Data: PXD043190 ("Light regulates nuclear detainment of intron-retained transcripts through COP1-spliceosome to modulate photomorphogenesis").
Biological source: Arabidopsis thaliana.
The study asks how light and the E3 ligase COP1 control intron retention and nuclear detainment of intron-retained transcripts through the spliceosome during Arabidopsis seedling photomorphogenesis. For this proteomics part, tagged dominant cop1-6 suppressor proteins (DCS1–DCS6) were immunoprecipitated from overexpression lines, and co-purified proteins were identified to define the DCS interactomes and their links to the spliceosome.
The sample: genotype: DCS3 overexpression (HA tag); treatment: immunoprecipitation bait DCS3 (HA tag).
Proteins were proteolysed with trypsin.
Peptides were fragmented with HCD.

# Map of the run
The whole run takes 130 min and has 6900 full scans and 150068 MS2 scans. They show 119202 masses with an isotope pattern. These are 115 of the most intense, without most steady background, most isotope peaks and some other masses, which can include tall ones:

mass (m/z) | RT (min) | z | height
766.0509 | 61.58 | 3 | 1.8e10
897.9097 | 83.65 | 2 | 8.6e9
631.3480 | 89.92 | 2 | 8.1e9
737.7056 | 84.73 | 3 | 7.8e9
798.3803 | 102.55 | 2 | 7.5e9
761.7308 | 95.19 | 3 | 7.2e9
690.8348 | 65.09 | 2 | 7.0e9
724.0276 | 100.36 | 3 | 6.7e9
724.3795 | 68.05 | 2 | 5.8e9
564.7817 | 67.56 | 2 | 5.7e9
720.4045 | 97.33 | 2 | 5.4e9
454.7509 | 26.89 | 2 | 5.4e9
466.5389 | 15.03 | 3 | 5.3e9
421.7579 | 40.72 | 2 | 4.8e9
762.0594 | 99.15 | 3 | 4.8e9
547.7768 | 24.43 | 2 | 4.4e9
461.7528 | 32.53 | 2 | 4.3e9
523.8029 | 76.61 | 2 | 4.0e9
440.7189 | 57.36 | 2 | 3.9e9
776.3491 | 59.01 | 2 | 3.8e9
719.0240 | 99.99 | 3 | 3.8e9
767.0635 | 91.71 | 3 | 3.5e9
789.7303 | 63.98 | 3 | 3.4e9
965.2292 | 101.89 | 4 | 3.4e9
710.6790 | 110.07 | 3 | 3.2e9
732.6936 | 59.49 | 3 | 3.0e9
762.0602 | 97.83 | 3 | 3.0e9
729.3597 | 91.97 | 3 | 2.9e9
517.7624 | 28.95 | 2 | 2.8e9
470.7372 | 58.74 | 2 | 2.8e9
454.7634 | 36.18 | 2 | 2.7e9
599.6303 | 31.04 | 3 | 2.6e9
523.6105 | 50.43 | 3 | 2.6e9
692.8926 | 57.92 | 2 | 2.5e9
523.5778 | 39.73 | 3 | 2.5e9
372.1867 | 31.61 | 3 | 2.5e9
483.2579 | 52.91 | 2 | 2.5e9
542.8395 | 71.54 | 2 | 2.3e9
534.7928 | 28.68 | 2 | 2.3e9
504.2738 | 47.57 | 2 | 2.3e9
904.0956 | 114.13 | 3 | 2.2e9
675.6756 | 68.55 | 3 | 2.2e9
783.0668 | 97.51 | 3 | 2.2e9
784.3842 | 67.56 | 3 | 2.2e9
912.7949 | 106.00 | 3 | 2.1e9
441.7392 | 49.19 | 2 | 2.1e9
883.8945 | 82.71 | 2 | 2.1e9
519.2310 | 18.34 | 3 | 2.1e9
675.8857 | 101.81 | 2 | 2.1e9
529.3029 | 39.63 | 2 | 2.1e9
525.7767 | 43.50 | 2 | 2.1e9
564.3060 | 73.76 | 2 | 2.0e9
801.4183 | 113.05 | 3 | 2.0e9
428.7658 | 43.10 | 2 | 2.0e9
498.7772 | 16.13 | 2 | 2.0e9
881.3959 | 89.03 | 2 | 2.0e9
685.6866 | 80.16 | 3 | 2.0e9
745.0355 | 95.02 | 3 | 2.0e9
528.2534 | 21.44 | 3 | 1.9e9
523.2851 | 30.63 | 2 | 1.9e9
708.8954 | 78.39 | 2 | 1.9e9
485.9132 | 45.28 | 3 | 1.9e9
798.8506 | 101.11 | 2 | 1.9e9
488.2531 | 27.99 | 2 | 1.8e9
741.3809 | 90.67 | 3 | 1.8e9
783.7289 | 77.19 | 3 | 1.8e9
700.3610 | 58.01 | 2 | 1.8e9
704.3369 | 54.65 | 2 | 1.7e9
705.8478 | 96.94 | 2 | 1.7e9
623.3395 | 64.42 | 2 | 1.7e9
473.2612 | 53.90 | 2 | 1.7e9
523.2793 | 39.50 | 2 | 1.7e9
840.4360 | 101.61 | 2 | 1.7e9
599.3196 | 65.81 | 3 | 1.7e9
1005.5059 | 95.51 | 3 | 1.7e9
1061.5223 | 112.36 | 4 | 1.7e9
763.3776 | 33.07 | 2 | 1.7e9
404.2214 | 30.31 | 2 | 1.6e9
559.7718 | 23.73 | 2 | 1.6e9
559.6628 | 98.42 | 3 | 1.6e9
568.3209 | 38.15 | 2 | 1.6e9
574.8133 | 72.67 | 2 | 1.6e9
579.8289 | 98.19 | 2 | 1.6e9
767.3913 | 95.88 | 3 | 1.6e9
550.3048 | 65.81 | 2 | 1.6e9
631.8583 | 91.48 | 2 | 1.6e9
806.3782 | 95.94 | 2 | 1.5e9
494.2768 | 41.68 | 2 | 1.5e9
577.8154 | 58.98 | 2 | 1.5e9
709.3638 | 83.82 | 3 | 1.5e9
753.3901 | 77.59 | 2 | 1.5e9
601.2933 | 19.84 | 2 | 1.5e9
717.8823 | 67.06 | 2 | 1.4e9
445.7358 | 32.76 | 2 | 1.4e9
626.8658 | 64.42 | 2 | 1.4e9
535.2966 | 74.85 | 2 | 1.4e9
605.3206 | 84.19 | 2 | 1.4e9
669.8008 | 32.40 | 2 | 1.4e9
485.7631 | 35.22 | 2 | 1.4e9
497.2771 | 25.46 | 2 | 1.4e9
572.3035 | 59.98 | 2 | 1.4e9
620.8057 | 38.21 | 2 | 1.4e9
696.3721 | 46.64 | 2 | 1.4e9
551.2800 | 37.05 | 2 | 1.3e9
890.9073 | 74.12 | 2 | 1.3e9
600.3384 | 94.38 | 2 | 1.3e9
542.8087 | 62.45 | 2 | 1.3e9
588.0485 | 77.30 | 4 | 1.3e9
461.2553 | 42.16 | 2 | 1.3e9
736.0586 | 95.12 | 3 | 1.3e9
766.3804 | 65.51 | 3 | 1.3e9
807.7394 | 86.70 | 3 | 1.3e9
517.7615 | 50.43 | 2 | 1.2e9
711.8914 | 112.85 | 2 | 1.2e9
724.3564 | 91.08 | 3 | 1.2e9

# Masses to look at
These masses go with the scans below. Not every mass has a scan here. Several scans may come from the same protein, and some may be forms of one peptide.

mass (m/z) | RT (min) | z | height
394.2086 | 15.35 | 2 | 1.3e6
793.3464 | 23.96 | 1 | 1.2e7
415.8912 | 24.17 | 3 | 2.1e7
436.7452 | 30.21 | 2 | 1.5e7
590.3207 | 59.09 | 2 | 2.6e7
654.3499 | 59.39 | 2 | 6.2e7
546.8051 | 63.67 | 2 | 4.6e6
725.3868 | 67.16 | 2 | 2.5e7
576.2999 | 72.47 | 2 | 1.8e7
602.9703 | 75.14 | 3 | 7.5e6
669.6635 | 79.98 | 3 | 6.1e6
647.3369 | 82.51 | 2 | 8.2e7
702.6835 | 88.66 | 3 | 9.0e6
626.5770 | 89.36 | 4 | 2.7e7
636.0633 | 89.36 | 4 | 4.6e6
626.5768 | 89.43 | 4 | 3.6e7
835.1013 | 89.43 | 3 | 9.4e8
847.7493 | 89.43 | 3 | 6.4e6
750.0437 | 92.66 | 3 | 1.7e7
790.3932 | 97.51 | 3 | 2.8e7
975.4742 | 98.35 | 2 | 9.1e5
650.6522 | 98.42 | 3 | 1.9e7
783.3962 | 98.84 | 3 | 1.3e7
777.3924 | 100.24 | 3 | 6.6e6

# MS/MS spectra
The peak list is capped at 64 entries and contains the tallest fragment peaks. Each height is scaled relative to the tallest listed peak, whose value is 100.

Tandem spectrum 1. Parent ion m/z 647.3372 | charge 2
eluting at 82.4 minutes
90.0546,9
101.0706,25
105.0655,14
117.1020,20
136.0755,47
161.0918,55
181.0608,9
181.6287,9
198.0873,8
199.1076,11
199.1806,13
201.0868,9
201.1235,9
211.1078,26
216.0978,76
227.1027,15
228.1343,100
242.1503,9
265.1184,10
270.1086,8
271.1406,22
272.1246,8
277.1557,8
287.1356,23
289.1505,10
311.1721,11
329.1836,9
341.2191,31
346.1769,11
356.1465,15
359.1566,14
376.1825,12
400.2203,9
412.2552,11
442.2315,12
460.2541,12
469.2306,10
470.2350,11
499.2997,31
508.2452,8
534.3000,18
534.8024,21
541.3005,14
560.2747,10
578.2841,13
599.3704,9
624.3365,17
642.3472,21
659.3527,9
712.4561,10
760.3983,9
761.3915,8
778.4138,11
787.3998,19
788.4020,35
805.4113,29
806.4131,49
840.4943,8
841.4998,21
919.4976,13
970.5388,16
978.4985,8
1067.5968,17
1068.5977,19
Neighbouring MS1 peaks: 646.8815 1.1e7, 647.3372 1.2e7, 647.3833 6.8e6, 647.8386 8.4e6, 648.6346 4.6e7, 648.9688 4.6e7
Interpretation: VQLAETYLSQAA
Confidence in the match: 99%
Annotation:
228.1343  b2+
161.0918  y2+
136.0755  imm(Y)
341.2191  b3+
805.4113  b7+
211.1078  b2-NH3+
101.0706  imm(Q)
287.1356  SQA internal
271.1406  y3-H2O+
642.3472  b6+
787.3998  b7-H2O+
624.3365  b6-H2O+
359.1566  y4-NH3+
541.3005  b5+
442.2315  QLAE internal
376.1825  y4+
311.1721  LSQ-H2O internal
412.2552  b4+
289.1505  y3+
400.2203  LSQA internal
329.1836  LSQ internal
90.0546  y1+
272.1246  y3-NH3+

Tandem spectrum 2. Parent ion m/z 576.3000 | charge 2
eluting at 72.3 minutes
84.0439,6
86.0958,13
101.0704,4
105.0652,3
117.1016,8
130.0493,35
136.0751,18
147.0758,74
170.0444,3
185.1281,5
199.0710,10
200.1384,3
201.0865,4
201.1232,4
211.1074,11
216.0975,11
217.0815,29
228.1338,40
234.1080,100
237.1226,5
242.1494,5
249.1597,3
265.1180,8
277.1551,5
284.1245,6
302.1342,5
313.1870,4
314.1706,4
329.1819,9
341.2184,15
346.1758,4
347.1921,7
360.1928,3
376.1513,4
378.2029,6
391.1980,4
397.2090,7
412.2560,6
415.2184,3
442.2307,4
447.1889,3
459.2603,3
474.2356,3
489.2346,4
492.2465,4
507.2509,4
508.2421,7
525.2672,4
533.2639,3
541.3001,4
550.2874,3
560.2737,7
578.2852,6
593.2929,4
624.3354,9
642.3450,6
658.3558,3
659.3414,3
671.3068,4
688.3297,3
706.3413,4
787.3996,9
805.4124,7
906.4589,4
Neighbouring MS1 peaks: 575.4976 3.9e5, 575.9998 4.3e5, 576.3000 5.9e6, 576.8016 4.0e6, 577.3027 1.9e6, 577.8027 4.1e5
Relative to scan 1, this peptide measures about 142.07 Da lighter. Recurring here: that scan's b2+, b3+, b4+, b5+, b6+ and b7+. Shifted by that mass: scan 1's y3+ to 147.0758 (y1+ here), y4+ to 234.1080 (y2+ here).
Interpretation: VQLAETYLSQ
Confidence in the match: 99%
Annotation:
234.1080  y2+
147.0758  y1+
228.1338  b2+
130.0493  y1-NH3+
217.0815  y2-NH3+
136.0751  imm(Y)
341.2184  b3+
86.0958  imm(L/I)
216.0975  y2-H2O+
211.1074  b2-NH3+
787.3996  b7-H2O+
329.1819  y3-H2O+
624.3354  b6-H2O+
265.1180  TY internal
347.1921  y3+
805.4124  b7+
378.2029  TYL internal
84.0439  imm(E-H2O)
284.1245  AET-H2O internal
412.2560  b4+
642.3450  b6+
242.1494  QL internal
185.1281  LA internal
237.1226  TY-CO internal
277.1551  YL internal
302.1342  AET internal
442.2307  QLAE internal
314.1706  LAE internal
201.1232  LS internal
313.1870  QLA internal
593.2929  y5-H2O+
492.2465  y4-H2O+
541.3001  b5+
906.4589  y8-H2O+
101.0704  imm(Q)
201.0865  AE internal
415.2184  LAET internal
360.1928  TYL-H2O internal
249.1597  YL-CO internal
200.1384  a2+

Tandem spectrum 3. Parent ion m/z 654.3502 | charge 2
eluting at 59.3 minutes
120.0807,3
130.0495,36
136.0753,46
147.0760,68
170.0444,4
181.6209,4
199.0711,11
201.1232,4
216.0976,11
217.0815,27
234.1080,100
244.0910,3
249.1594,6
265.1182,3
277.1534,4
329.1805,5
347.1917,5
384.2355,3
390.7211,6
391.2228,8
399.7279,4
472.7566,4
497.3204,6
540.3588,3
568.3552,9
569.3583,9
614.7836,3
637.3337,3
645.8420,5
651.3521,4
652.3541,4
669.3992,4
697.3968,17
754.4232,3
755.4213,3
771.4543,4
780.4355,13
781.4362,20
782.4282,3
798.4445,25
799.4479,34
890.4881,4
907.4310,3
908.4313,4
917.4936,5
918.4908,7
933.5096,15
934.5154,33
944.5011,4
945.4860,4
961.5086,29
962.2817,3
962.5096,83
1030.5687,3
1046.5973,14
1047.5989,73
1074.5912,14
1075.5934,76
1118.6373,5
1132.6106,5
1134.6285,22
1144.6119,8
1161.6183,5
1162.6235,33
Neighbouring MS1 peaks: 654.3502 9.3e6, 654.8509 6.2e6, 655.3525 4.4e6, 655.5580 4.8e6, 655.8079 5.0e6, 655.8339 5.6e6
Against scan 2, the neutral mass is about 156.10 Da heavier. Recurring here: scan 2's y1+, y2+ and y3+. Moved by the same mass: that scan's b2+ to 384.2355 (b3+ here), b3+ to 497.3204 (b4+ here), b4+ to 568.3552 (b5+ here), b5+ to 697.3968 (b6+ here), b6+ to 798.4445 (b7+ here).
Interpretation: RVQLAETYLSQ
Confidence in the match: 99%
Annotation:
234.1080  y2+
147.0760  y1+
136.0753  imm(Y)
130.0495  y1-NH3+
961.5086  b8+
217.0815  y2-NH3+
798.4445  b7+
697.3968  b6+
933.5096  a8+
1074.5912  b9+
1046.5973  a9+
780.4355  b7-H2O+
216.0976  y2-H2O+
568.3552  b5+
497.3204  b4+
249.1594  YL-CO internal
390.7211  b7-H2O++
347.1917  y3+
1161.6183  b10+
329.1805  y3-H2O+
645.8420  precursor-NH3++
277.1534  YL internal
201.1232  LS internal
669.3992  a6+
399.7279  b7++
384.2355  b3+
540.3588  a5+
265.1182  TY internal
907.4310  y8-NH3+

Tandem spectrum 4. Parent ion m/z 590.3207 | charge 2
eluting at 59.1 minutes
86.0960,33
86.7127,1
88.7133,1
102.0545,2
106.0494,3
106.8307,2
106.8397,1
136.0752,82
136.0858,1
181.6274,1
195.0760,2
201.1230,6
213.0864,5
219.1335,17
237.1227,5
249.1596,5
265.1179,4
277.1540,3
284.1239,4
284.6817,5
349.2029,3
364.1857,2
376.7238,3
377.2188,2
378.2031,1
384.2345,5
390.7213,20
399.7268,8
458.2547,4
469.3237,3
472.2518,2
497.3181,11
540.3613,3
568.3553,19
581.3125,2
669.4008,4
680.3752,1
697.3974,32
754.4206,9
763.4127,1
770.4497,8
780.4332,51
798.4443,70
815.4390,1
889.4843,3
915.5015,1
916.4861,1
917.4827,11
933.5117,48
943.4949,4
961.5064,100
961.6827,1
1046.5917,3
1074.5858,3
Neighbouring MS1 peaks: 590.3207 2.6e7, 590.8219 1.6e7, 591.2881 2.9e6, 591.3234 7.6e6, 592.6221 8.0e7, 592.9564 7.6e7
Against scan 3, this peptide measures about 128.06 Da lighter. Shared peaks include scan 3's b3+, b4+, b5+, b6+, b7+, b7++, b8+ and b9+. Moved by the same mass: that scan's y2+ to 106.0494 (y1+ here), y3+ to 219.1335 (y2+ here).
Interpretation: RVQLAETYLS
Confidence in the match: 99%
Annotation:
961.5064  b8+
136.0752  imm(Y)
798.4443  b7+
780.4332  b7-H2O+
933.5117  a8+
86.0960  imm(L/I)
697.3974  b6+
390.7213  b7-H2O++
568.3553  b5+
219.1335  y2+
497.3181  b4+
399.7268  b7++
770.4497  a7+
201.1230  y2-H2O+
237.1227  TY-CO internal
249.1596  YL-CO internal
384.2345  b3+
284.6817  b5++
943.4949  b8-H2O+
265.1179  TY internal
669.4008  a6+
1074.5858  b9+
277.1540  YL internal
1046.5917  a9+
106.0494  y1+
469.3237  a4+
349.2029  b6++
540.3613  a5+
472.2518  b8-H2O++
102.0545  imm(E)
581.3125  precursor-H2O++
364.1857  y3-H2O+
680.3752  b6-NH3+
378.2031  TYL internal

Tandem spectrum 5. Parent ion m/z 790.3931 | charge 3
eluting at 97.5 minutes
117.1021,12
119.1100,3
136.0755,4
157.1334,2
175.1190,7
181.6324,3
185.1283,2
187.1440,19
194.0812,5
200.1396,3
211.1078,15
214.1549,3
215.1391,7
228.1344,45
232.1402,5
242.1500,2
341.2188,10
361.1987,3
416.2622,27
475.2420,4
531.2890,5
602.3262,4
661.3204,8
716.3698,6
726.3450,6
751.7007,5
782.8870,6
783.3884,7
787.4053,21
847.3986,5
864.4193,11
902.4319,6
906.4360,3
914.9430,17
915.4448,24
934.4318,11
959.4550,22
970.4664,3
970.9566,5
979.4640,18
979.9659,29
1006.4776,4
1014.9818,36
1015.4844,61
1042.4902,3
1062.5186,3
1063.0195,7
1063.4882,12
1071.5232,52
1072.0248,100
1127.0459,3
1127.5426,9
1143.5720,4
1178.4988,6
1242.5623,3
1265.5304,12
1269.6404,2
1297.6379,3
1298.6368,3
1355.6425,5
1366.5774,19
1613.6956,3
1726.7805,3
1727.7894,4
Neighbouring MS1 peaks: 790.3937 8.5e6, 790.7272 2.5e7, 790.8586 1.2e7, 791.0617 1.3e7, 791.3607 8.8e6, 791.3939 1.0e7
Interpretation: unidentified

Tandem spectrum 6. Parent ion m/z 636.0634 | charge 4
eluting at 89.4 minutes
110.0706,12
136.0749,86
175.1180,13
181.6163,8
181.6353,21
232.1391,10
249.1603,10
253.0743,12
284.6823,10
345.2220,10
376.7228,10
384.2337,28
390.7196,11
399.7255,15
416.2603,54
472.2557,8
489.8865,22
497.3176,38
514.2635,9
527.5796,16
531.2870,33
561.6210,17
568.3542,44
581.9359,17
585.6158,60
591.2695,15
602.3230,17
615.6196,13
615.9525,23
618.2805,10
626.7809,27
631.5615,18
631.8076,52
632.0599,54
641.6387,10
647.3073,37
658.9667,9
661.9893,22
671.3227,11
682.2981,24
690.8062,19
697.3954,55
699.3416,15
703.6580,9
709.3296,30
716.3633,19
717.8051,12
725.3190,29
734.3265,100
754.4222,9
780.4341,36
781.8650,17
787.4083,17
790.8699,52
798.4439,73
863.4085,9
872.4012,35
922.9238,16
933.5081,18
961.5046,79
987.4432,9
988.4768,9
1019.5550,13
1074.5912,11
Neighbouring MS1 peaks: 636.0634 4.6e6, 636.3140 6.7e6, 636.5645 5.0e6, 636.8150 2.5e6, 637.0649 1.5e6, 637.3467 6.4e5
Relative to scan 3, this peptide measures about 1233.54 Da heavier. Recurring here: scan 3's b3+, b4+, b5+, b6+, b7+, b7++, b8+ and b9+.
Interpretation: RVQLAETYLSQAALGDANADAIGR with a calcium ion in place of two protons (+37.947 Da); the site is not settled
Confidence in the match: 90%
Annotation:
734.3265  y15++
136.0749  imm(Y)
961.5046  b8+
798.4439  b7+
697.3954  b6+
416.2603  y4+
632.0599  precursor-NH3++++ isotope
631.8076  precursor-NH3++++
790.8699  y16++
568.3542  b5+
497.3176  b4+
780.4341  b7-H2O+
872.4012  y17++
531.2870  y5+
725.3190  y15-H2O++
384.2337  b3+
626.7809  y13++
682.2981  y14-NH3++
690.8062  y14++
716.3633  y7+
933.5081  a8+
631.5615  precursor-H2O++++
787.4083  y8+
602.3230  y6+
781.8650  y16-H2O++
922.9238  y18++
699.3416  y7-NH3+
399.7255  b7++
175.1180  y1+
390.7196  b7-H2O++
1074.5912  b9+
249.1603  b4++
284.6823  b5++
345.2220  y3+
232.1391  y2+
987.4432  y19++
514.2635  y5-NH3+
472.2557  b8-H2O++

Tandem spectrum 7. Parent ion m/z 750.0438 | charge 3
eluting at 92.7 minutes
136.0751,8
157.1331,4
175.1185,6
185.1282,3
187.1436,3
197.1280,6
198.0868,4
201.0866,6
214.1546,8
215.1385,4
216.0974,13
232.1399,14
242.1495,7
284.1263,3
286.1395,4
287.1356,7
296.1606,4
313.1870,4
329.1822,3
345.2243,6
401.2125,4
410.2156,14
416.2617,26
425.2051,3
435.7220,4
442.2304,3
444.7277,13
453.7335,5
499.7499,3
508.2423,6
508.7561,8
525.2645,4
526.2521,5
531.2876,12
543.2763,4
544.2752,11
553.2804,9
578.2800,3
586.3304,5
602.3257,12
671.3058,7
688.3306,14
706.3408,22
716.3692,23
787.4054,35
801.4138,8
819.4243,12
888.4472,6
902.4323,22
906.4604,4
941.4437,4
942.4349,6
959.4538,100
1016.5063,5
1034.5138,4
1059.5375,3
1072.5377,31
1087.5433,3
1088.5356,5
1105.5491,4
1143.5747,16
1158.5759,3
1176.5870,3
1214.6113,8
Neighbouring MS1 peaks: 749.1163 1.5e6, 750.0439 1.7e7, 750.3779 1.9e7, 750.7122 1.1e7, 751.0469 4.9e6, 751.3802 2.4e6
Compared with scan 6, the neutral mass is about 293.11 Da lighter. Shared peaks include scan 6's y1+, y2+, y3+, y4+, y5+, y6+, y7+ and y8+.
Interpretation: QLAETYLSQAALGDANADAIGR
Confidence in the match: 99%
Annotation:
959.4538  y10+
787.4054  y8+
1072.5377  y11+
416.2617  y4+
716.3692  y7+
706.3408  b6+
902.4323  y9+
1143.5747  y12+
232.1399  y2+
688.3306  b6-H2O+
216.0974  SQ internal
819.4243  b7+
531.2876  y5+
602.3257  y6+
801.4138  b7-H2O+
136.0751  imm(Y)
214.1546  a2+
1214.6113  y13+
242.1495  b2+
287.1356  SQA internal
942.4349  y10-NH3+
201.0866  AE internal
345.2243  y3+
888.4472  b8-H2O+
175.1185  y1+
526.2521  b5-NH3+
1016.5063  b9-H2O+
543.2763  b5+
296.1606  b3-NH3+
157.1331  LA-CO internal
906.4604  b8+
1105.5491  b10+
198.0868  SQ-H2O internal
941.4437  y10-H2O+
286.1395  LGD internal
1034.5138  b9+
313.1870  b3+
525.2645  b5-H2O+
329.1822  LSQ internal
1158.5759  b11-H2O+
442.2304  b4+
1087.5433  b10-H2O+
1176.5870  b11+
185.1282  LA internal
425.2051  b4-NH3+

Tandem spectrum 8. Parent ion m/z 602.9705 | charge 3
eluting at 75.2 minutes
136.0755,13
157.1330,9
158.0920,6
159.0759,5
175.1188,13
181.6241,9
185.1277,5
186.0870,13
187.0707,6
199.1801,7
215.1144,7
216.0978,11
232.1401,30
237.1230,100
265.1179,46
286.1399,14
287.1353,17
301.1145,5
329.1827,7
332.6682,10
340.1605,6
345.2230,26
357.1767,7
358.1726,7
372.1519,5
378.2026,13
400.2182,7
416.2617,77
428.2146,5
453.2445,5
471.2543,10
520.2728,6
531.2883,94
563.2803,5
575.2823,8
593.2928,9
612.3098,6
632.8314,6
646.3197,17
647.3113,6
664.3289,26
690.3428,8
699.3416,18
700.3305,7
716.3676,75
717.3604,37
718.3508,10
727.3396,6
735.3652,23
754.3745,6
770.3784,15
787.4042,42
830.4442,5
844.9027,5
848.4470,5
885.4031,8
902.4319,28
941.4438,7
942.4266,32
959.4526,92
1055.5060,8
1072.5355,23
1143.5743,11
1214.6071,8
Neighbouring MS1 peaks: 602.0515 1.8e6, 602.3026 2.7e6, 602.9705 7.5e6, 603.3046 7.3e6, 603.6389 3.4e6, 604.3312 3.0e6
Compared with scan 7, the neutral mass is about 441.22 Da lighter. The peaks in common include scan 7's y5+, y7+, y8+, y9+, y10+, y11+, y12+ and y13+. Moved by the same mass: scan 7's b6+ to 265.1179 (b2+ here), b7+ to 378.2026 (b3+ here), b9+ to 593.2928 (b5+ here), b10+ to 664.3289 (b6+ here), b11+ to 735.3652 (b7+ here).
Interpretation: TYLSQAALGDANADAIGR
Confidence in the match: 99%
Annotation:
237.1230  a2+
531.2883  y5+
959.4526  y10+
416.2617  y4+
716.3676  y7+
265.1179  b2+
787.4042  y8+
717.3604  b7-H2O+
942.4266  y10-NH3+
232.1401  y2+
902.4319  y9+
345.2230  y3+
664.3289  b6+
1072.5355  y11+
735.3652  b7+
699.3416  y7-NH3+
287.1353  SQA internal
646.3197  b6-H2O+
770.3784  y8-NH3+
286.1399  LGD internal
136.0755  imm(Y)
186.0870  AN internal
378.2026  b3+
175.1188  y1+
216.0978  SQ internal
1143.5743  y12+
593.2928  b5+
157.1330  AL-CO internal
575.2823  b5-H2O+
885.4031  y9-NH3+
1214.6071  y13+
1055.5060  y11-NH3+
941.4438  y10-H2O+
358.1726  SQAA internal
329.1827  LSQ internal
357.1767  ALGD internal
215.1144  y2-NH3+
400.2182  LSQA internal
187.0707  DA internal
158.0920  y1-NH3+
185.1277  AL internal
830.4442  b8-H2O+
848.4470  b8+
159.0759  DA-CO internal
372.1519  DANA internal
301.1145  DAN internal
563.2803  y12-H2O++

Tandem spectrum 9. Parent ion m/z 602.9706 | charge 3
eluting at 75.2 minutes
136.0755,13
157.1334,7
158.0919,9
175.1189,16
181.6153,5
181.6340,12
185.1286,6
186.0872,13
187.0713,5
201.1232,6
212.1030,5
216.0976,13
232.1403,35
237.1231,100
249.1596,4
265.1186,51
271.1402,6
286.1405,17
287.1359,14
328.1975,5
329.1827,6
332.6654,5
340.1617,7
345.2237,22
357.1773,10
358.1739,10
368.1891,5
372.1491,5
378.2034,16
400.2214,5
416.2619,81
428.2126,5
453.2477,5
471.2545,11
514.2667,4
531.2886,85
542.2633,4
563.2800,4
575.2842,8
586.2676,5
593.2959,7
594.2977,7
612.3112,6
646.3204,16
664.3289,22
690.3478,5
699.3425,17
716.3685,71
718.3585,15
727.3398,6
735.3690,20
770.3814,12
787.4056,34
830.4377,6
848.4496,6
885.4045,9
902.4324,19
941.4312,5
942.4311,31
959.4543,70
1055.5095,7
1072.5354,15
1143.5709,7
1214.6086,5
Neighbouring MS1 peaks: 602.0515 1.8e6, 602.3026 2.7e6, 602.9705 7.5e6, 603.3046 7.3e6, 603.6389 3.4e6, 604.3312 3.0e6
The same precursor as scan 8 and at about the same time. Recurring here: scan 8's y5+, y7+, y8+, y9+, y10+, y11+, y12+ and y13+.
Interpretation: TYLSQAALGDANADAIGR
Confidence in the match: 99%
Annotation:
237.1231  a2+
531.2886  y5+
416.2619  y4+
716.3685  y7+
959.4543  y10+
265.1186  b2+
232.1403  y2+
787.4056  y8+
942.4311  y10-NH3+
345.2237  y3+
664.3289  b6+
735.3690  b7+
902.4324  y9+
699.3425  y7-NH3+
286.1405  LGD internal
646.3204  b6-H2O+
175.1189  y1+
378.2034  b3+
1072.5354  y11+
287.1359  SQA internal
186.0872  AN internal
216.0976  SQ internal
136.0755  imm(Y)
770.3814  y8-NH3+
358.1739  SQAA internal
357.1773  ALGD internal
885.4045  y9-NH3+
158.0919  y1-NH3+
575.2842  b5-H2O+
1055.5095  y11-NH3+
1143.5709  y12+
593.2959  b5+
157.1334  AL-CO internal
201.1232  LS internal
848.4496  b8+
271.1402  QAA internal
830.4377  b8-H2O+
185.1286  AL internal
329.1827  LSQ internal
400.2214  LSQA internal
1214.6086  y13+
328.1975  y3-NH3+
187.0713  DA internal
372.1491  DANA internal
514.2667  y5-NH3+
563.2800  y12-H2O++

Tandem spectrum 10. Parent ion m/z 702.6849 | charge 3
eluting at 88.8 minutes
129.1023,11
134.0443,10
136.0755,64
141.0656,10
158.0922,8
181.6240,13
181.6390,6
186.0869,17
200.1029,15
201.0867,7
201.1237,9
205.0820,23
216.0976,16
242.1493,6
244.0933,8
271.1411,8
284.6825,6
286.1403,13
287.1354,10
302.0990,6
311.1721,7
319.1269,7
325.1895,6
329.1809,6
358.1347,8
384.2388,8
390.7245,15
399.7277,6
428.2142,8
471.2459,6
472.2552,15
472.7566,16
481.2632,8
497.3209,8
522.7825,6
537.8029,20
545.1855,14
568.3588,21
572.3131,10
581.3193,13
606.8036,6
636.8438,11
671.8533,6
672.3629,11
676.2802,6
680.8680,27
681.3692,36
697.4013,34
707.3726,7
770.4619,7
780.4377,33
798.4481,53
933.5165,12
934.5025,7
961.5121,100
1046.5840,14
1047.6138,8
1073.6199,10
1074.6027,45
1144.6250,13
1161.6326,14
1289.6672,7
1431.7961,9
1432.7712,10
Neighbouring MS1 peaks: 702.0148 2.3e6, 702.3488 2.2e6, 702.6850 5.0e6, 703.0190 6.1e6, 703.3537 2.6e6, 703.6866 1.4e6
Relative to scan 3, the neutral mass is about 798.35 Da heavier. Shared peaks include that scan's b4+, b5+, b6+, b7+, b7++, b8+, b9+ and b10+.
Interpretation: RVQLAETYLSQAALGDANAD
Confidence in the match: 99%
Annotation:
961.5121  b8+
136.0755  imm(Y)
798.4481  b7+
1074.6027  b9+
681.3692  b12++ isotope
697.4013  b6+
780.4377  b7-H2O+
680.8680  b12++
205.0820  y2+
568.3588  b5+
537.8029  b9++
186.0869  AN internal
472.7566  b8-H2O++ isotope
216.0976  SQ internal
390.7245  b7-H2O++
472.2552  b8-H2O++
200.1029  QA internal
545.1855  y6-NH3+
1161.6326  b10+
286.1403  LGD internal
581.3193  b10++
933.5165  a8+
636.8438  b11-NH3++
672.3629  b12-NH3++
287.1354  SQA internal
572.3131  b10-H2O++
134.0443  y1+
201.1237  LS internal
481.2632  b8++
358.1347  GDAN internal
158.0922  AN-CO internal
497.3209  b4+
244.0933  GDA internal
271.1411  QAA internal
384.2388  b3+
707.3726  b13-H2O++
311.1721  LSQ-H2O internal
319.1269  y3+
201.0867  AE internal
399.7277  b7++
671.8533  b12-H2O++
302.0990  y3-NH3+
284.6825  b5++
242.1493  QL internal
329.1809  LSQ internal

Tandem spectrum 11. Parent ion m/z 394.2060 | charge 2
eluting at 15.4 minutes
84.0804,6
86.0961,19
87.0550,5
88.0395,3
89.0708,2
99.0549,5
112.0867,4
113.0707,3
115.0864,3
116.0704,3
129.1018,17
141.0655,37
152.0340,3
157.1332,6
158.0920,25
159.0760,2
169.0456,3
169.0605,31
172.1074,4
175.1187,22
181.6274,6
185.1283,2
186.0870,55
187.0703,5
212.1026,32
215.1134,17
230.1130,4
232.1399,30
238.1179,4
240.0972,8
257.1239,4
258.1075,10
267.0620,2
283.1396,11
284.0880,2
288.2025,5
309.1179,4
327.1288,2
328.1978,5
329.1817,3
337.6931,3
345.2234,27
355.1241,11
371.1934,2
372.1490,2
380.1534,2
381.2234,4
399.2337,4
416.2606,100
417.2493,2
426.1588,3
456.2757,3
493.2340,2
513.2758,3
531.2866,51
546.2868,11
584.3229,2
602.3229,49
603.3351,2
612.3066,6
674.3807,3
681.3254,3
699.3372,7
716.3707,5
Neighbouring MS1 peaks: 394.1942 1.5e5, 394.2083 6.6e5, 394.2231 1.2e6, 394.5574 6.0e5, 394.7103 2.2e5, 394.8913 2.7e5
Compared with scan 8, the neutral mass is about 1019.49 Da lighter. Shared peaks include scan 8's y1+, y2+, y3+, y4+, y5+ and y7+.
Interpretation: ANADAIGR
Confidence in the match: 99%
Annotation:
416.2606  y4+
186.0870  b2+
531.2866  y5+
602.3229  y6+
169.0605  b2-NH3+
232.1399  y2+
345.2234  y3+
158.0920  a2+
175.1187  y1+
86.0961  imm(L/I)
215.1134  y2-NH3+
355.1241  b4-NH3+
258.1075  ADA internal
240.0972  b3-NH3+
699.3372  y7-NH3+
157.1332  AI-CO internal
87.0550  imm(N)
716.3707  y7+
328.1978  y3-NH3+
187.0703  AD internal
257.1239  b3+
399.2337  y4-NH3+
112.0867  imm(R-NH3)
88.0395  imm(D)
426.1588  b5-NH3+
513.2758  y5-H2O+
159.0760  AD-CO internal
185.1283  AI internal
372.1490  b4+
371.1934  ADAI internal

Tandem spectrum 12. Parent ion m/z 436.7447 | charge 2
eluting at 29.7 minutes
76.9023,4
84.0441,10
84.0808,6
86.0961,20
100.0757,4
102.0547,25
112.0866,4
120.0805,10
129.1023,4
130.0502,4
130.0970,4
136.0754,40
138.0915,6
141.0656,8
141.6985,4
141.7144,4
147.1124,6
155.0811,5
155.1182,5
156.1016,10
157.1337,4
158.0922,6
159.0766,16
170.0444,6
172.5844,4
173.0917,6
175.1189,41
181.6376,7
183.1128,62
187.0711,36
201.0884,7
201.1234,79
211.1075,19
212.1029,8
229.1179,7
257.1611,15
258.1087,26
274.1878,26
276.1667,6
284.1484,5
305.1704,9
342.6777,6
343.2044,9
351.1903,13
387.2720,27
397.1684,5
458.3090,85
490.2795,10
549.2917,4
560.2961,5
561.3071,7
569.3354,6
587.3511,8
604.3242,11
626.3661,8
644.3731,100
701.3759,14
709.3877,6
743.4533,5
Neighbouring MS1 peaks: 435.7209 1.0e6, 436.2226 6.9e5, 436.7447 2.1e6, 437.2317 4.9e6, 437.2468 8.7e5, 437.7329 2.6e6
Interpretation: EVGEAIVR
Confidence in the match: 99%
Annotation:
644.3731  y6+
458.3090  y4+
201.1234  a2+
175.1189  y1+
187.0711  GE internal
387.2720  y3+
258.1087  GEA internal
274.1878  y2+
102.0547  a1+
86.0961  imm(L/I)
211.1075  b2-H2O+
159.0766  GE-CO internal
257.1611  y2-NH3+
84.0441  imm(E-H2O)
626.3661  y6-H2O+
587.3511  y5+
201.0884  EA internal
229.1179  b2+
569.3354  y5-H2O+
158.0922  y1-NH3+
173.0917  EA-CO internal
397.1684  b4-H2O+
112.0866  imm(R-NH3)

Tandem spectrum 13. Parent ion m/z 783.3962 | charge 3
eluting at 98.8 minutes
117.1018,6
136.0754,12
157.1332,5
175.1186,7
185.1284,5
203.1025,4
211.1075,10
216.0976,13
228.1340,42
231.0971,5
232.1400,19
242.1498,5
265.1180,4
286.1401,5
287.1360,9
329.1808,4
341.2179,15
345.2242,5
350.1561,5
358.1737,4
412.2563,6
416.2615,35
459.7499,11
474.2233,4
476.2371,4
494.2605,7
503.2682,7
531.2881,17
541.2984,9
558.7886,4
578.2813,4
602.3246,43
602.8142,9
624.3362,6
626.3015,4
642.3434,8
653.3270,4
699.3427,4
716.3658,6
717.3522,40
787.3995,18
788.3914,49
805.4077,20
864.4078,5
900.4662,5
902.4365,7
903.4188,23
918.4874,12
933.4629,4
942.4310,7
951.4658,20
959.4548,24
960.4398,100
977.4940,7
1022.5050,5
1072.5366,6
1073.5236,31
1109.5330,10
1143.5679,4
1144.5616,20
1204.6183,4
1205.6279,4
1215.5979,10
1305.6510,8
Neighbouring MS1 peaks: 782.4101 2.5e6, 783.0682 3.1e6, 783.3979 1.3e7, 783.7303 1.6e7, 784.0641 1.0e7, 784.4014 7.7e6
Compared with scan 7, the neutral mass is about 100.06 Da heavier. Shared peaks include scan 7's y1+, y2+, y3+, y4+, y5+ and y6+.
Interpretation: VQLAETYLSQAALGDAN[+0.9840]ADAIGR
Confidence in the match: 99%
Annotation:
960.4398  y10+
788.3914  y8+
602.3246  y6+
228.1340  b2+
717.3522  y7+
416.2615  y4+
1073.5236  y11+
903.4188  y9+
1144.5616  y12+
805.4077  b7+
232.1400  y2+
787.3995  b7-H2O+
531.2881  y5+
341.2179  b3+
216.0976  SQ internal
918.4874  b8+
136.0754  imm(Y)
1215.5979  y13+
211.1075  b2-NH3+
541.2984  b5+
287.1360  SQA internal
642.3434  b6+
175.1186  y1+
942.4310  y10-H2O+
412.2563  b4+
624.3362  b6-H2O+
345.2242  y3+
157.1332  LA-CO internal
185.1284  LA internal
286.1401  LGD internal
242.1498  QL internal
231.0971  ET internal
1205.6279  b11+ isotope
358.1737  SQAA internal
329.1808  LSQ internal
203.1025  ET-CO internal
265.1180  TY internal
699.3427  y7-H2O+
1204.6183  b11+

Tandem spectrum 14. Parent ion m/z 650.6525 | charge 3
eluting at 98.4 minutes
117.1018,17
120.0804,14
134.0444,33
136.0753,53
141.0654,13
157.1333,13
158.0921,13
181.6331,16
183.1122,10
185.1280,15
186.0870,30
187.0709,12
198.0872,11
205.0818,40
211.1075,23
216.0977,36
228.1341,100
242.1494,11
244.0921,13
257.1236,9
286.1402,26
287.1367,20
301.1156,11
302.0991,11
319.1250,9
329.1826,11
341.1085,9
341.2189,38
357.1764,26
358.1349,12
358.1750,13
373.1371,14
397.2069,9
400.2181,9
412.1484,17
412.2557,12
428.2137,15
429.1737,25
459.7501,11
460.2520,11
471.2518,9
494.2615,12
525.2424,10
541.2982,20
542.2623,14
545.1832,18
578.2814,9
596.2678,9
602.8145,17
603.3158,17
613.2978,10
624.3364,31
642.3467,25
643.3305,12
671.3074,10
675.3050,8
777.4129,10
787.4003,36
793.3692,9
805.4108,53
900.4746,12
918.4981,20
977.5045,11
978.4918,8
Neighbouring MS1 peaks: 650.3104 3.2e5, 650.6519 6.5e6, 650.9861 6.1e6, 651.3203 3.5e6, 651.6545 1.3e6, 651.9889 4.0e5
Compared with scan 10, the neutral mass is about 156.10 Da lighter. Shared peaks include scan 10's y1+, y2+ and y3+. Shifted by that mass: scan 10's b3+ to 228.1341 (b2+ here), b4+ to 341.2189 (b3+ here), b5+ to 412.2557 (b4+ here), b6+ to 541.2982 (b5+ here), b7+ to 642.3467 (b6+ here).
Interpretation: VQLAETYLSQAALGDANAD
Confidence in the match: 99%
Annotation:
228.1341  b2+
136.0753  imm(Y)
805.4108  b7+
205.0818  y2+
341.2189  b3+
216.0977  SQ internal
787.4003  b7-H2O+
134.0444  y1+
624.3364  b6-H2O+
186.0870  AN internal
286.1402  LGD internal
357.1764  ALGD internal
642.3467  b6+
211.1075  b2-NH3+
541.2982  b5+
287.1367  SQA internal
918.4981  b8+
545.1832  y6-NH3+
185.1280  LA internal
373.1371  y4-NH3+
358.1750  SQAA internal
244.0921  GDA internal
157.1333  LA-CO internal
158.0921  AN-CO internal
187.0709  y2-H2O+
412.2557  b4+
358.1349  GDAN internal
900.4746  b8-H2O+
329.1826  LSQ internal
301.1156  y3-H2O+
242.1494  QL internal
302.0991  y3-NH3+
198.0872  SQ-H2O internal
777.4129  a7+
257.1236  ANA internal
400.2181  LSQA internal
319.1250  y3+

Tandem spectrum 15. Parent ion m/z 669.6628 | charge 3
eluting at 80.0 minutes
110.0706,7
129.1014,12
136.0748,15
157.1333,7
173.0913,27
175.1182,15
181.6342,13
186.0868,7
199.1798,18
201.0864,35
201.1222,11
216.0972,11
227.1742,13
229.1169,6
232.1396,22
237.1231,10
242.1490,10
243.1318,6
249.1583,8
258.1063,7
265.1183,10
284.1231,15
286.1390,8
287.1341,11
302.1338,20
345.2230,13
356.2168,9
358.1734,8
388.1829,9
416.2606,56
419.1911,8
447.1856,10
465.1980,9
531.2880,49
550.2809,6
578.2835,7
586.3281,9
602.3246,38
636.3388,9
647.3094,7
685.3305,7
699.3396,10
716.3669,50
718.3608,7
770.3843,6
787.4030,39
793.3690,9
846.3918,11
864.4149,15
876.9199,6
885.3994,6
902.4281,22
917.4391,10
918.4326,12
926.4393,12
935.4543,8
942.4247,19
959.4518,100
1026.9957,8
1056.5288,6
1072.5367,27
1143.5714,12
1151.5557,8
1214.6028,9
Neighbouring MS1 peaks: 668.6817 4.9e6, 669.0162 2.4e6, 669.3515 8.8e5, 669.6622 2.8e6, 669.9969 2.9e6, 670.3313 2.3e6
Against scan 9, the neutral mass is about 200.08 Da heavier. Shared peaks include scan 9's y5+, y7+, y8+, y9+, y10+, y11+, y12+ and y13+. Shifted by that mass: that scan's b2+ to 465.1980 (b4+ here), b3+ to 578.2835 (b5+ here), b5+ to 793.3690 (b7+ here), b6+ to 864.4149 (b8+ here).
Interpretation: AETYLSQAALGDANADAIGR
Confidence in the match: 99%
Annotation:
959.4518  y10+
416.2606  y4+
716.3669  y7+
531.2880  y5+
787.4030  y8+
602.3246  y6+
201.0864  b2+
173.0913  a2+
1072.5367  y11+
902.4281  y9+
232.1396  y2+
302.1338  b3+
942.4247  y10-NH3+
284.1231  b3-H2O+
864.4149  b8+
136.0748  imm(Y)
175.1182  y1+
345.2230  y3+
1143.5714  y12+
287.1341  SQA internal
216.0972  SQ internal
201.1222  LS internal
846.3918  b8-H2O+
917.4391  b9-H2O+
237.1231  TY-CO internal
265.1183  TY internal
447.1856  b4-H2O+
699.3396  y7-NH3+
242.1490  ALG internal
1214.6028  y13+
465.1980  b4+
793.3690  b7+
286.1390  LGD internal
358.1734  SQAA internal
186.0868  AN internal
258.1063  ADA internal
578.2835  b5+
885.3994  y9-NH3+
770.3843  y8-NH3+

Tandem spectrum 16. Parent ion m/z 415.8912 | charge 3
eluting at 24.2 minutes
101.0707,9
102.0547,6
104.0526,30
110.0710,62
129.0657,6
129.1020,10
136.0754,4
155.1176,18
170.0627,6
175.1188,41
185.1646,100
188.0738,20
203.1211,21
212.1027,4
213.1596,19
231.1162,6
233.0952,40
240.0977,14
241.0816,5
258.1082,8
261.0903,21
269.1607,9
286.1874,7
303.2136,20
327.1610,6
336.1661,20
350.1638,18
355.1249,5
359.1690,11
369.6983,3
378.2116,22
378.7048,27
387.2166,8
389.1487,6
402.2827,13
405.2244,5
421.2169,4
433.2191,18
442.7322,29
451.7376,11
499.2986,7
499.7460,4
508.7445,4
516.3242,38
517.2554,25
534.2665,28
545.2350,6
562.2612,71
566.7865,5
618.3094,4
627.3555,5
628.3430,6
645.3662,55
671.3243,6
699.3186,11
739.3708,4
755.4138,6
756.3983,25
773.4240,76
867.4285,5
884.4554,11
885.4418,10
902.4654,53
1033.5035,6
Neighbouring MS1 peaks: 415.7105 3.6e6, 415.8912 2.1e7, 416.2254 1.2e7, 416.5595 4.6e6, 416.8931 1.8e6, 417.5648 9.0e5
Interpretation: LVMEQENVKR
Confidence in the match: 99%
Annotation:
185.1646  a2+
773.4240  y6+
645.3662  y5+
902.4654  y7+
175.1188  y1+
233.0952  ME-CO internal
516.3242  y4+
104.0526  imm(M)
442.7322  y7-H2O++
378.7048  y6-NH3++
517.2554  y8++
756.3983  y6-NH3+
378.2116  y6-H2O++
203.1211  VM-CO internal
261.0903  ME internal
303.2136  y2+
213.1596  b2+
240.0977  EQ-H2O internal
402.2827  y3+
451.7376  y7++
884.4554  y7-H2O+
885.4418  y7-NH3+
101.0707  imm(Q)
387.2166  y6++
258.1082  EQ internal
499.2986  y4-NH3+
286.1874  y2-NH3+
628.3430  y5-NH3+
755.4138  y6-H2O+
231.1162  VM internal
389.1487  MEQ internal
102.0547  imm(E)
1033.5035  y8+
627.3555  y5-H2O+
566.7865  y9++
508.7445  y8-NH3++

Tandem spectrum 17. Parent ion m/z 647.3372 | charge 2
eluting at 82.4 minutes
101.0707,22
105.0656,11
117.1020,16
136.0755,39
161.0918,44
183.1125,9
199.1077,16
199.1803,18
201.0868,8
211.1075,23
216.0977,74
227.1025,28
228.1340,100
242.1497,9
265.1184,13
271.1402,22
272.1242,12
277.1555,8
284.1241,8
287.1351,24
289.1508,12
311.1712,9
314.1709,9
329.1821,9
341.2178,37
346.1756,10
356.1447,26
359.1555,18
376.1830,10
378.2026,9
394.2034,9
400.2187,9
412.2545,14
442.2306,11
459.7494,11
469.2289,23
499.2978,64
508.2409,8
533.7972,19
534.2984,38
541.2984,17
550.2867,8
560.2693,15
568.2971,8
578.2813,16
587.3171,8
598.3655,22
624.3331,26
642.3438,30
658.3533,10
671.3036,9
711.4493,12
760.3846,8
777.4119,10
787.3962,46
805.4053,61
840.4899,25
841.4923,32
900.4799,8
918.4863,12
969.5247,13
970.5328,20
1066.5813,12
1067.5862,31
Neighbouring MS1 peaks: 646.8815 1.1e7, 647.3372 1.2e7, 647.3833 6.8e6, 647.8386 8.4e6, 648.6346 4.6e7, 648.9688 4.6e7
The same precursor as scan 1 and at about the same time. Recurring here: that scan's b3+, b4+, b5+, b6+, b7+, y2+, y3+ and y4+.
Interpretation: VQLAETYLSQAA
Confidence in the match: 99%
Annotation:
228.1340  b2+
805.4053  b7+
787.3962  b7-H2O+
161.0918  y2+
136.0755  imm(Y)
341.2178  b3+
642.3438  b6+
624.3331  b6-H2O+
287.1351  SQA internal
211.1075  b2-NH3+
101.0707  imm(Q)
271.1402  y3-H2O+
359.1555  y4-NH3+
541.2984  b5+
412.2545  b4+
918.4863  b8+
272.1242  y3-NH3+
289.1508  y3+
442.2306  QLAE internal
376.1830  y4+
777.4119  a7+
329.1821  LSQ internal
378.2026  TYL internal
400.2187  LSQA internal
311.1712  LSQ-H2O internal
314.1709  LAE internal
900.4799  b8-H2O+

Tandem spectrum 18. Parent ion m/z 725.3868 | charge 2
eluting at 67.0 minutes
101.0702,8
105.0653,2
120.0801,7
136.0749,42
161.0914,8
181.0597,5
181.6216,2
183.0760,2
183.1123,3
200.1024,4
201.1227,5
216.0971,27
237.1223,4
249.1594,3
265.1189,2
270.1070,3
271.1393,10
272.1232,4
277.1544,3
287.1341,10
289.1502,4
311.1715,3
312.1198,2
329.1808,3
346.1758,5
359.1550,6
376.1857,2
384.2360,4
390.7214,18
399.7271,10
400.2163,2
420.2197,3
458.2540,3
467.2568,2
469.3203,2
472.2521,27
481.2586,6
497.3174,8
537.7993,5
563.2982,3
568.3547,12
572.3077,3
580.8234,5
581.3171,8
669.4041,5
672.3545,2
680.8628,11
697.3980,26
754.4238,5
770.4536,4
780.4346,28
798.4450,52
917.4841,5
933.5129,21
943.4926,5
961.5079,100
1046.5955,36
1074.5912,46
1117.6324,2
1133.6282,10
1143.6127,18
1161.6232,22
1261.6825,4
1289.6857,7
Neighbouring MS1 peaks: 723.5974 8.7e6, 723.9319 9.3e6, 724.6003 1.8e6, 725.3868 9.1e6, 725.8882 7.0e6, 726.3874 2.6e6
Against scan 3, this peptide measures about 142.07 Da heavier. The peaks in common include scan 3's b4+, b5+, b6+, b7+, b7++, b8+, b9+ and b10+. Moved by the same mass: that scan's y1+ to 289.1502 (y3+ here), y2+ to 376.1857 (y4+ here).
Interpretation: RVQLAETYLSQAA
Confidence in the match: 99%
Annotation:
961.5079  b8+
798.4450  b7+
1074.5912  b9+
136.0749  imm(Y)
1046.5955  a9+
780.4346  b7-H2O+
216.0971  SQ internal
472.2521  b8-H2O++
697.3980  b6+
1161.6232  b10+
933.5129  a8+
1143.6127  b10-H2O+
390.7214  b7-H2O++
568.3547  b5+
680.8628  b12++
271.1393  y3-H2O+
287.1341  SQA internal
1133.6282  a10+
399.7271  b7++
581.3171  b10++
101.0702  imm(Q)
161.0914  y2+
497.3174  b4+
1289.6857  b11+
359.1550  y4-NH3+
481.2586  b8++
943.4926  b8-H2O+
201.1227  LS internal
537.7993  b9++
669.4041  a6+
272.1232  y3-NH3+
384.2360  b3+
289.1502  y3+
770.4536  a7+
1261.6825  a11+
237.1223  TY-CO internal
200.1024  QA internal
249.1594  YL-CO internal
329.1808  LSQ internal
311.1715  LSQ-H2O internal
277.1544  YL internal
572.3077  b10-H2O++
183.1123  LS-H2O internal
376.1857  y4+
265.1189  TY internal
469.3203  a4+
400.2163  LSQA internal
672.3545  b12-NH3++

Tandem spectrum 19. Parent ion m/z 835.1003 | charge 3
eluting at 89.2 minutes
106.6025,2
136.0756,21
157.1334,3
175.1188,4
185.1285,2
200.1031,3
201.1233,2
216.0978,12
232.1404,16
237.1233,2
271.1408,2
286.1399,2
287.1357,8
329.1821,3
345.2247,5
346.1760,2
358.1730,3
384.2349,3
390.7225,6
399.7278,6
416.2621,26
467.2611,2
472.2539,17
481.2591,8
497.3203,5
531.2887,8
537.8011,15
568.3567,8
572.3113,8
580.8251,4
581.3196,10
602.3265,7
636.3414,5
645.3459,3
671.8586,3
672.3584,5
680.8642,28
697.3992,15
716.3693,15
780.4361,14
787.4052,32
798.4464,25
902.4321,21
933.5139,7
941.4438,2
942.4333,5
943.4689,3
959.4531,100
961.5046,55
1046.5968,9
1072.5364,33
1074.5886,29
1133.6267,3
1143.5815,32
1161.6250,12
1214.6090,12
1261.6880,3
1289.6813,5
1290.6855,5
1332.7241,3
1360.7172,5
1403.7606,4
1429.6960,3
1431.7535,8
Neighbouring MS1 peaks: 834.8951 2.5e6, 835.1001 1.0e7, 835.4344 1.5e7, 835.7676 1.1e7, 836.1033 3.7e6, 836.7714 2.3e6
Relative to scan 6, the neutral mass is about 37.95 Da lighter. The peaks in common include that scan's y1+, y2+, y3+, y4+, y5+, y6+, y7+ and y8+.
Interpretation: RVQLAETYLSQAALGDANADAIGR
Confidence in the match: 99%
Annotation:
959.4531  y10+
961.5046  b8+
1072.5364  y11+
1143.5815  y12+
787.4052  y8+
1074.5886  b9+
680.8642  b12++
416.2621  y4+
798.4464  b7+
902.4321  y9+
136.0756  imm(Y)
472.2539  b8-H2O++
232.1404  y2+
716.3693  y7+
697.3992  b6+
537.8011  b9++
780.4361  b7-H2O+
1161.6250  b10+
216.0978  SQ internal
1214.6090  y13+
581.3196  b10++
1046.5968  a9+
568.3567  b5+
531.2887  y5+
481.2591  b8++
1431.7535  b13+
572.3113  b10-H2O++
287.1357  SQA internal
933.5139  a8+
602.3265  y6+
390.7225  b7-H2O++
399.7278  b7++
636.3414  b11-H2O++
345.2247  y3+
1360.7172  b12+
672.3584  b12-H2O++ isotope
497.3203  b4+
1290.6855  b11+ isotope
942.4333  y10-NH3+
1289.6813  b11+
1403.7606  a13+
175.1188  y1+
200.1031  QA internal
671.8586  b12-H2O++
1332.7241  a12+
645.3459  b11++
1429.6960  y15+
329.1821  LSQ internal
384.2349  b3+
358.1730  SQAA internal
1261.6880  a11+
1133.6267  a10+
157.1334  LA-CO internal
271.1408  QAA internal
941.4438  y10-H2O+
185.1285  LA internal
201.1233  LS internal
286.1399  LGD internal

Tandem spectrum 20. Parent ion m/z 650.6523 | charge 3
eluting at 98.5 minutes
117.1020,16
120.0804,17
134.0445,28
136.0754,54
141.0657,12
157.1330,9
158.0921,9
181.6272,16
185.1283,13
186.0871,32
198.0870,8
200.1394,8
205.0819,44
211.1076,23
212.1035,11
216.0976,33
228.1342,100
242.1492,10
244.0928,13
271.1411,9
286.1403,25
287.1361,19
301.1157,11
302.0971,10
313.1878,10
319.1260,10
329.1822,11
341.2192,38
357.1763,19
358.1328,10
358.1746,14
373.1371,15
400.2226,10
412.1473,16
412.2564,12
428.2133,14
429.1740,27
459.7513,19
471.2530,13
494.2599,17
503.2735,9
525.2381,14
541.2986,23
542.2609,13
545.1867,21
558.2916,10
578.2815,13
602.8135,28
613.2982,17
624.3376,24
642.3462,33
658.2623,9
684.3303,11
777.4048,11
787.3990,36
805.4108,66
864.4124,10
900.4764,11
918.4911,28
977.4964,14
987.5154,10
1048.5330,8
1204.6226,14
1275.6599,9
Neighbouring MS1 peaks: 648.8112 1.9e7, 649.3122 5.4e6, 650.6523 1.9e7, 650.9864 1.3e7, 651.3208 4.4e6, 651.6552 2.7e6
The same precursor as scan 14 and at about the same time. The peaks in common include that scan's b4+, b5+, b6+, b7+, b8+, y1+, y2+ and y3+.
Interpretation: VQLAETYLSQAALGDANAD
Confidence in the match: 99%
Annotation:
228.1342  b2+
805.4108  b7+
136.0754  imm(Y)
205.0819  y2+
341.2192  b3+
787.3990  b7-H2O+
216.0976  SQ internal
642.3462  b6+
186.0871  AN internal
134.0445  y1+
918.4911  b8+
286.1403  LGD internal
624.3376  b6-H2O+
211.1076  b2-NH3+
541.2986  b5+
545.1867  y6-NH3+
357.1763  ALGD internal
287.1361  SQA internal
373.1371  y4-NH3+
358.1746  SQAA internal
1204.6226  b11+
244.0928  GDA internal
185.1283  LA internal
412.2564  b4+
329.1822  LSQ internal
301.1157  y3-H2O+
900.4764  b8-H2O+
319.1260  y3+
313.1878  QLA internal
400.2226  LSQA internal
242.1492  QL internal
302.0971  y3-NH3+
987.5154  b9-H2O+
158.0921  AN-CO internal
1275.6599  b12+
658.2623  y7-NH3+
157.1330  LA-CO internal
271.1411  QAA internal
200.1394  a2+
198.0870  SQ-H2O internal

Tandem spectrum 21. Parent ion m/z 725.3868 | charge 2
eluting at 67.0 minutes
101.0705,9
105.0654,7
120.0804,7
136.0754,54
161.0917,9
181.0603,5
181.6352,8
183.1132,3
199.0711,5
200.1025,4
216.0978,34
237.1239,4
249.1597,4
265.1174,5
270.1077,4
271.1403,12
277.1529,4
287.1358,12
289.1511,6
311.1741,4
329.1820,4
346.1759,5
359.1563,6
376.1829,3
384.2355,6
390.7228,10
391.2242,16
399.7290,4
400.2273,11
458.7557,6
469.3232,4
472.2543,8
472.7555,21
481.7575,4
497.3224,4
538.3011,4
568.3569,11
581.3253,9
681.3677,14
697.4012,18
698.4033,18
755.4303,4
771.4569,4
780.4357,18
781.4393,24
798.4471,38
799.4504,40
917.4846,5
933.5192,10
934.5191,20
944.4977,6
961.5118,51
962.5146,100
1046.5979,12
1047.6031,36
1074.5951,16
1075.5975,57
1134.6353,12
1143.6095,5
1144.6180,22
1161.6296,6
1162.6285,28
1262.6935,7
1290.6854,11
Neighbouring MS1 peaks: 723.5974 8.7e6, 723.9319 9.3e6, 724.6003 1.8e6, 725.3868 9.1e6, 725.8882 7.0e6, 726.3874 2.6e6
Same precursor as scan 18 and at about the same time. Shared peaks include that scan's b7+, b7++, b8+, b9+, b10+, y2+, y3+ and y4+.
Interpretation: RVQLAETYLSQAA
Confidence in the match: 99%
Annotation:
136.0754  imm(Y)
961.5118  b8+
798.4471  b7+
697.4012  b6+
780.4357  b7-H2O+
1074.5951  b9+
271.1403  y3-H2O+
287.1358  SQA internal
1046.5979  a9+
568.3569  b5+
933.5192  a8+
390.7228  b7-H2O++
101.0705  imm(Q)
161.0917  y2+
472.2543  b8-H2O++
1161.6296  b10+
289.1511  y3+
384.2355  b3+
359.1563  y4-NH3+
1143.6095  b10-H2O+
399.7290  b7++
469.3232  a4+
311.1741  LSQ-H2O internal
497.3224  b4+
329.1820  LSQ internal
376.1829  y4+

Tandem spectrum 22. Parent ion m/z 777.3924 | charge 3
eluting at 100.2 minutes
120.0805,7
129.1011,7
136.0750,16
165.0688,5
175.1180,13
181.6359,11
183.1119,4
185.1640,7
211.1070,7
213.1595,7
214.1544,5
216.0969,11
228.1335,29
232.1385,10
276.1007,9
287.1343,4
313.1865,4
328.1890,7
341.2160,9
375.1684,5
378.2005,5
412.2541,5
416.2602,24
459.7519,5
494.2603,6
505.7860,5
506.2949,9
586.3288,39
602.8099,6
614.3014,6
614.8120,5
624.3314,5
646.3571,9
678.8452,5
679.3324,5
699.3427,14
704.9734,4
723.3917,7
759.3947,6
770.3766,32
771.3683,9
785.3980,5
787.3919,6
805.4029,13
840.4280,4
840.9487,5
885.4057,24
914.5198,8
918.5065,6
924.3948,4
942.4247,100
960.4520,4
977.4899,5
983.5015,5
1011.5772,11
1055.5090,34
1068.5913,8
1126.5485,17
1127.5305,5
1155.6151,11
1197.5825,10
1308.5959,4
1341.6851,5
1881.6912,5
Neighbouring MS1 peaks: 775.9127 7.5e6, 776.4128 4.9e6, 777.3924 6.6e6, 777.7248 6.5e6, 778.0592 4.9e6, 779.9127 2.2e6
Compared with scan 13, this peptide measures about 18.01 Da lighter. The peaks in common include scan 13's b2+, b3+, b4+, b7+, y1+, y2+ and y4+. Moved by the same mass: scan 13's y7+ to 699.3427, y8+ to 770.3766, y9+ to 885.4057, y10+ to 942.4247, y11+ to 1055.5090.
Interpretation: VQLAETYLSQAALGDAN[-17.0265]ADAIGR
Confidence in the match: 70%
Other contenders: anything else (30%)
Annotation:
942.4247  y10+
1055.5090  y11+
770.3766  y8+
228.1335  b2+
416.2602  y4+
885.4057  y9+
1126.5485  y12+
136.0750  imm(Y)
699.3427  y7+
175.1180  y1+
805.4029  b7+
216.0969  SQ internal
1197.5825  y13+
232.1385  y2+
341.2160  b3+
211.1070  b2-NH3+
787.3919  b7-H2O+
624.3314  b6-H2O+
412.2541  b4+
378.2005  TYL internal
287.1343  SQA internal
313.1865  QLA internal

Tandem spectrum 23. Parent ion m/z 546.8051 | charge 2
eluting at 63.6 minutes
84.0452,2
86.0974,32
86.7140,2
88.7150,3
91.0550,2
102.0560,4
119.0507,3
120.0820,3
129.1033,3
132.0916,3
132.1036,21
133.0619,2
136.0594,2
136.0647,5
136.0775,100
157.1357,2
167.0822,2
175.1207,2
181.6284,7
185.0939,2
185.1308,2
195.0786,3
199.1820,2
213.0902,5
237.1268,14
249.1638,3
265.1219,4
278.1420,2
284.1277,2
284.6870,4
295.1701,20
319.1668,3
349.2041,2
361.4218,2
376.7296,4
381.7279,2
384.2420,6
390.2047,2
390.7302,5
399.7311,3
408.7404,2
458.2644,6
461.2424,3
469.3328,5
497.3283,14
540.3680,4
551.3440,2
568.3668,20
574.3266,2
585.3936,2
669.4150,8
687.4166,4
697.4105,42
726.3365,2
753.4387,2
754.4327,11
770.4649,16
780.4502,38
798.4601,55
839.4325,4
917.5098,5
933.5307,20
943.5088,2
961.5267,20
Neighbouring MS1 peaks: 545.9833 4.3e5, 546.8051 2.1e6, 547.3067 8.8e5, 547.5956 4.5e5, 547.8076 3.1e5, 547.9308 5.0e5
Against scan 4, this peptide measures about 87.03 Da lighter. Shared peaks include scan 4's b3+, b4+, b5+, b5++, b6+, b7+, b7++ and b8+. Moved by the same mass: that scan's y2+ to 132.1036 (y1+ here).
Interpretation: RVQLAETYL
Confidence in the match: 99%
Annotation:
136.0775  imm(Y)
798.4601  b7+
697.4105  b6+
780.4502  b7-H2O+
86.0974  imm(L/I)
132.1036  y1+
933.5307  a8+
568.3668  b5+
961.5267  b8+
295.1701  y2+
770.4649  a7+
237.1268  TY-CO internal
497.3283  b4+
669.4150  a6+
384.2420  b3+
390.7302  b7-H2O++
469.3328  a4+
265.1219  TY internal
284.6870  b5++
540.3680  a5+
102.0560  imm(E)
399.7311  b7++
943.5088  b8-H2O+
551.3440  b5-NH3+
185.1308  LA internal
157.1357  LA-CO internal
84.0452  imm(E-H2O)

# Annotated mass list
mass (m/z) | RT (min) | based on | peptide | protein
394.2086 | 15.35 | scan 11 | ANADAIGR | RCA
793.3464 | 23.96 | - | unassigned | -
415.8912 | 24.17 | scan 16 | LVMEQENVKR | RCA
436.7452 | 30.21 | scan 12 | EVGEAIVR | PPD7
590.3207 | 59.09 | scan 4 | RVQLAETYLS | RCA
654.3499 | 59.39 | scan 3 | RVQLAETYLSQ | RCA
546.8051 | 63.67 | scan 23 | RVQLAETYL | RCA
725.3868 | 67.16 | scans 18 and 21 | RVQLAETYLSQAA | RCA
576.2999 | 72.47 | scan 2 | VQLAETYLSQ | RCA
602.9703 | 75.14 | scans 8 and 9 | TYLSQAALGDANADAIGR | RCA
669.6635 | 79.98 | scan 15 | AETYLSQAALGDANADAIGR | RCA
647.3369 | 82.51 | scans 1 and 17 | VQLAETYLSQAA | RCA
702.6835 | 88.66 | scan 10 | RVQLAETYLSQAALGDANAD | RCA
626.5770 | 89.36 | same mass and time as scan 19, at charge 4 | RVQLAETYLSQAALGDANADAIGR | RCA
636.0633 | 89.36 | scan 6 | RVQLAETYLSQAALGDANADAIGR and a calcium ion in place of two protons (+37.947 Da), position not fixed by the fragments | RCA
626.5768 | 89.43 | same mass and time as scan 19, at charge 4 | RVQLAETYLSQAALGDANADAIGR | RCA
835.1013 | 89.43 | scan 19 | RVQLAETYLSQAALGDANADAIGR | RCA
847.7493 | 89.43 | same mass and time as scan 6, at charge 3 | RVQLAETYLSQAALGDANADAIGR + a calcium ion in place of two protons (+37.947 Da) (site open) | RCA
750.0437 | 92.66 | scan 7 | QLAETYLSQAALGDANADAIGR | RCA
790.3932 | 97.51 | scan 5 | unassigned | -
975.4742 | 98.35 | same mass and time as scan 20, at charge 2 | VQLAETYLSQAALGDANAD | RCA
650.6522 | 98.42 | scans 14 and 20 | VQLAETYLSQAALGDANAD | RCA
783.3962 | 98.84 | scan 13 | VQLAETYLSQAALGDAN[+0.9840]ADAIGR | RCA
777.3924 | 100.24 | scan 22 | VQLAETYLSQAALGDAN[-17.0265]ADAIGR (uncertain) | RCA, if the peptide is right

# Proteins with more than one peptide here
- Scans 1, 2, 3, 4, 6, 7, 8, 9, 10, 11, 13, 14, 15, 16, 17, 18, 19, 20, 21 and 23: 15 peptides of Ribulose bisphosphate carboxylase/oxygenase activase, chloroplastic (RCA, P10896). These scans cover residues 400-432 of its 474 residues. Scan 22 may belong here too.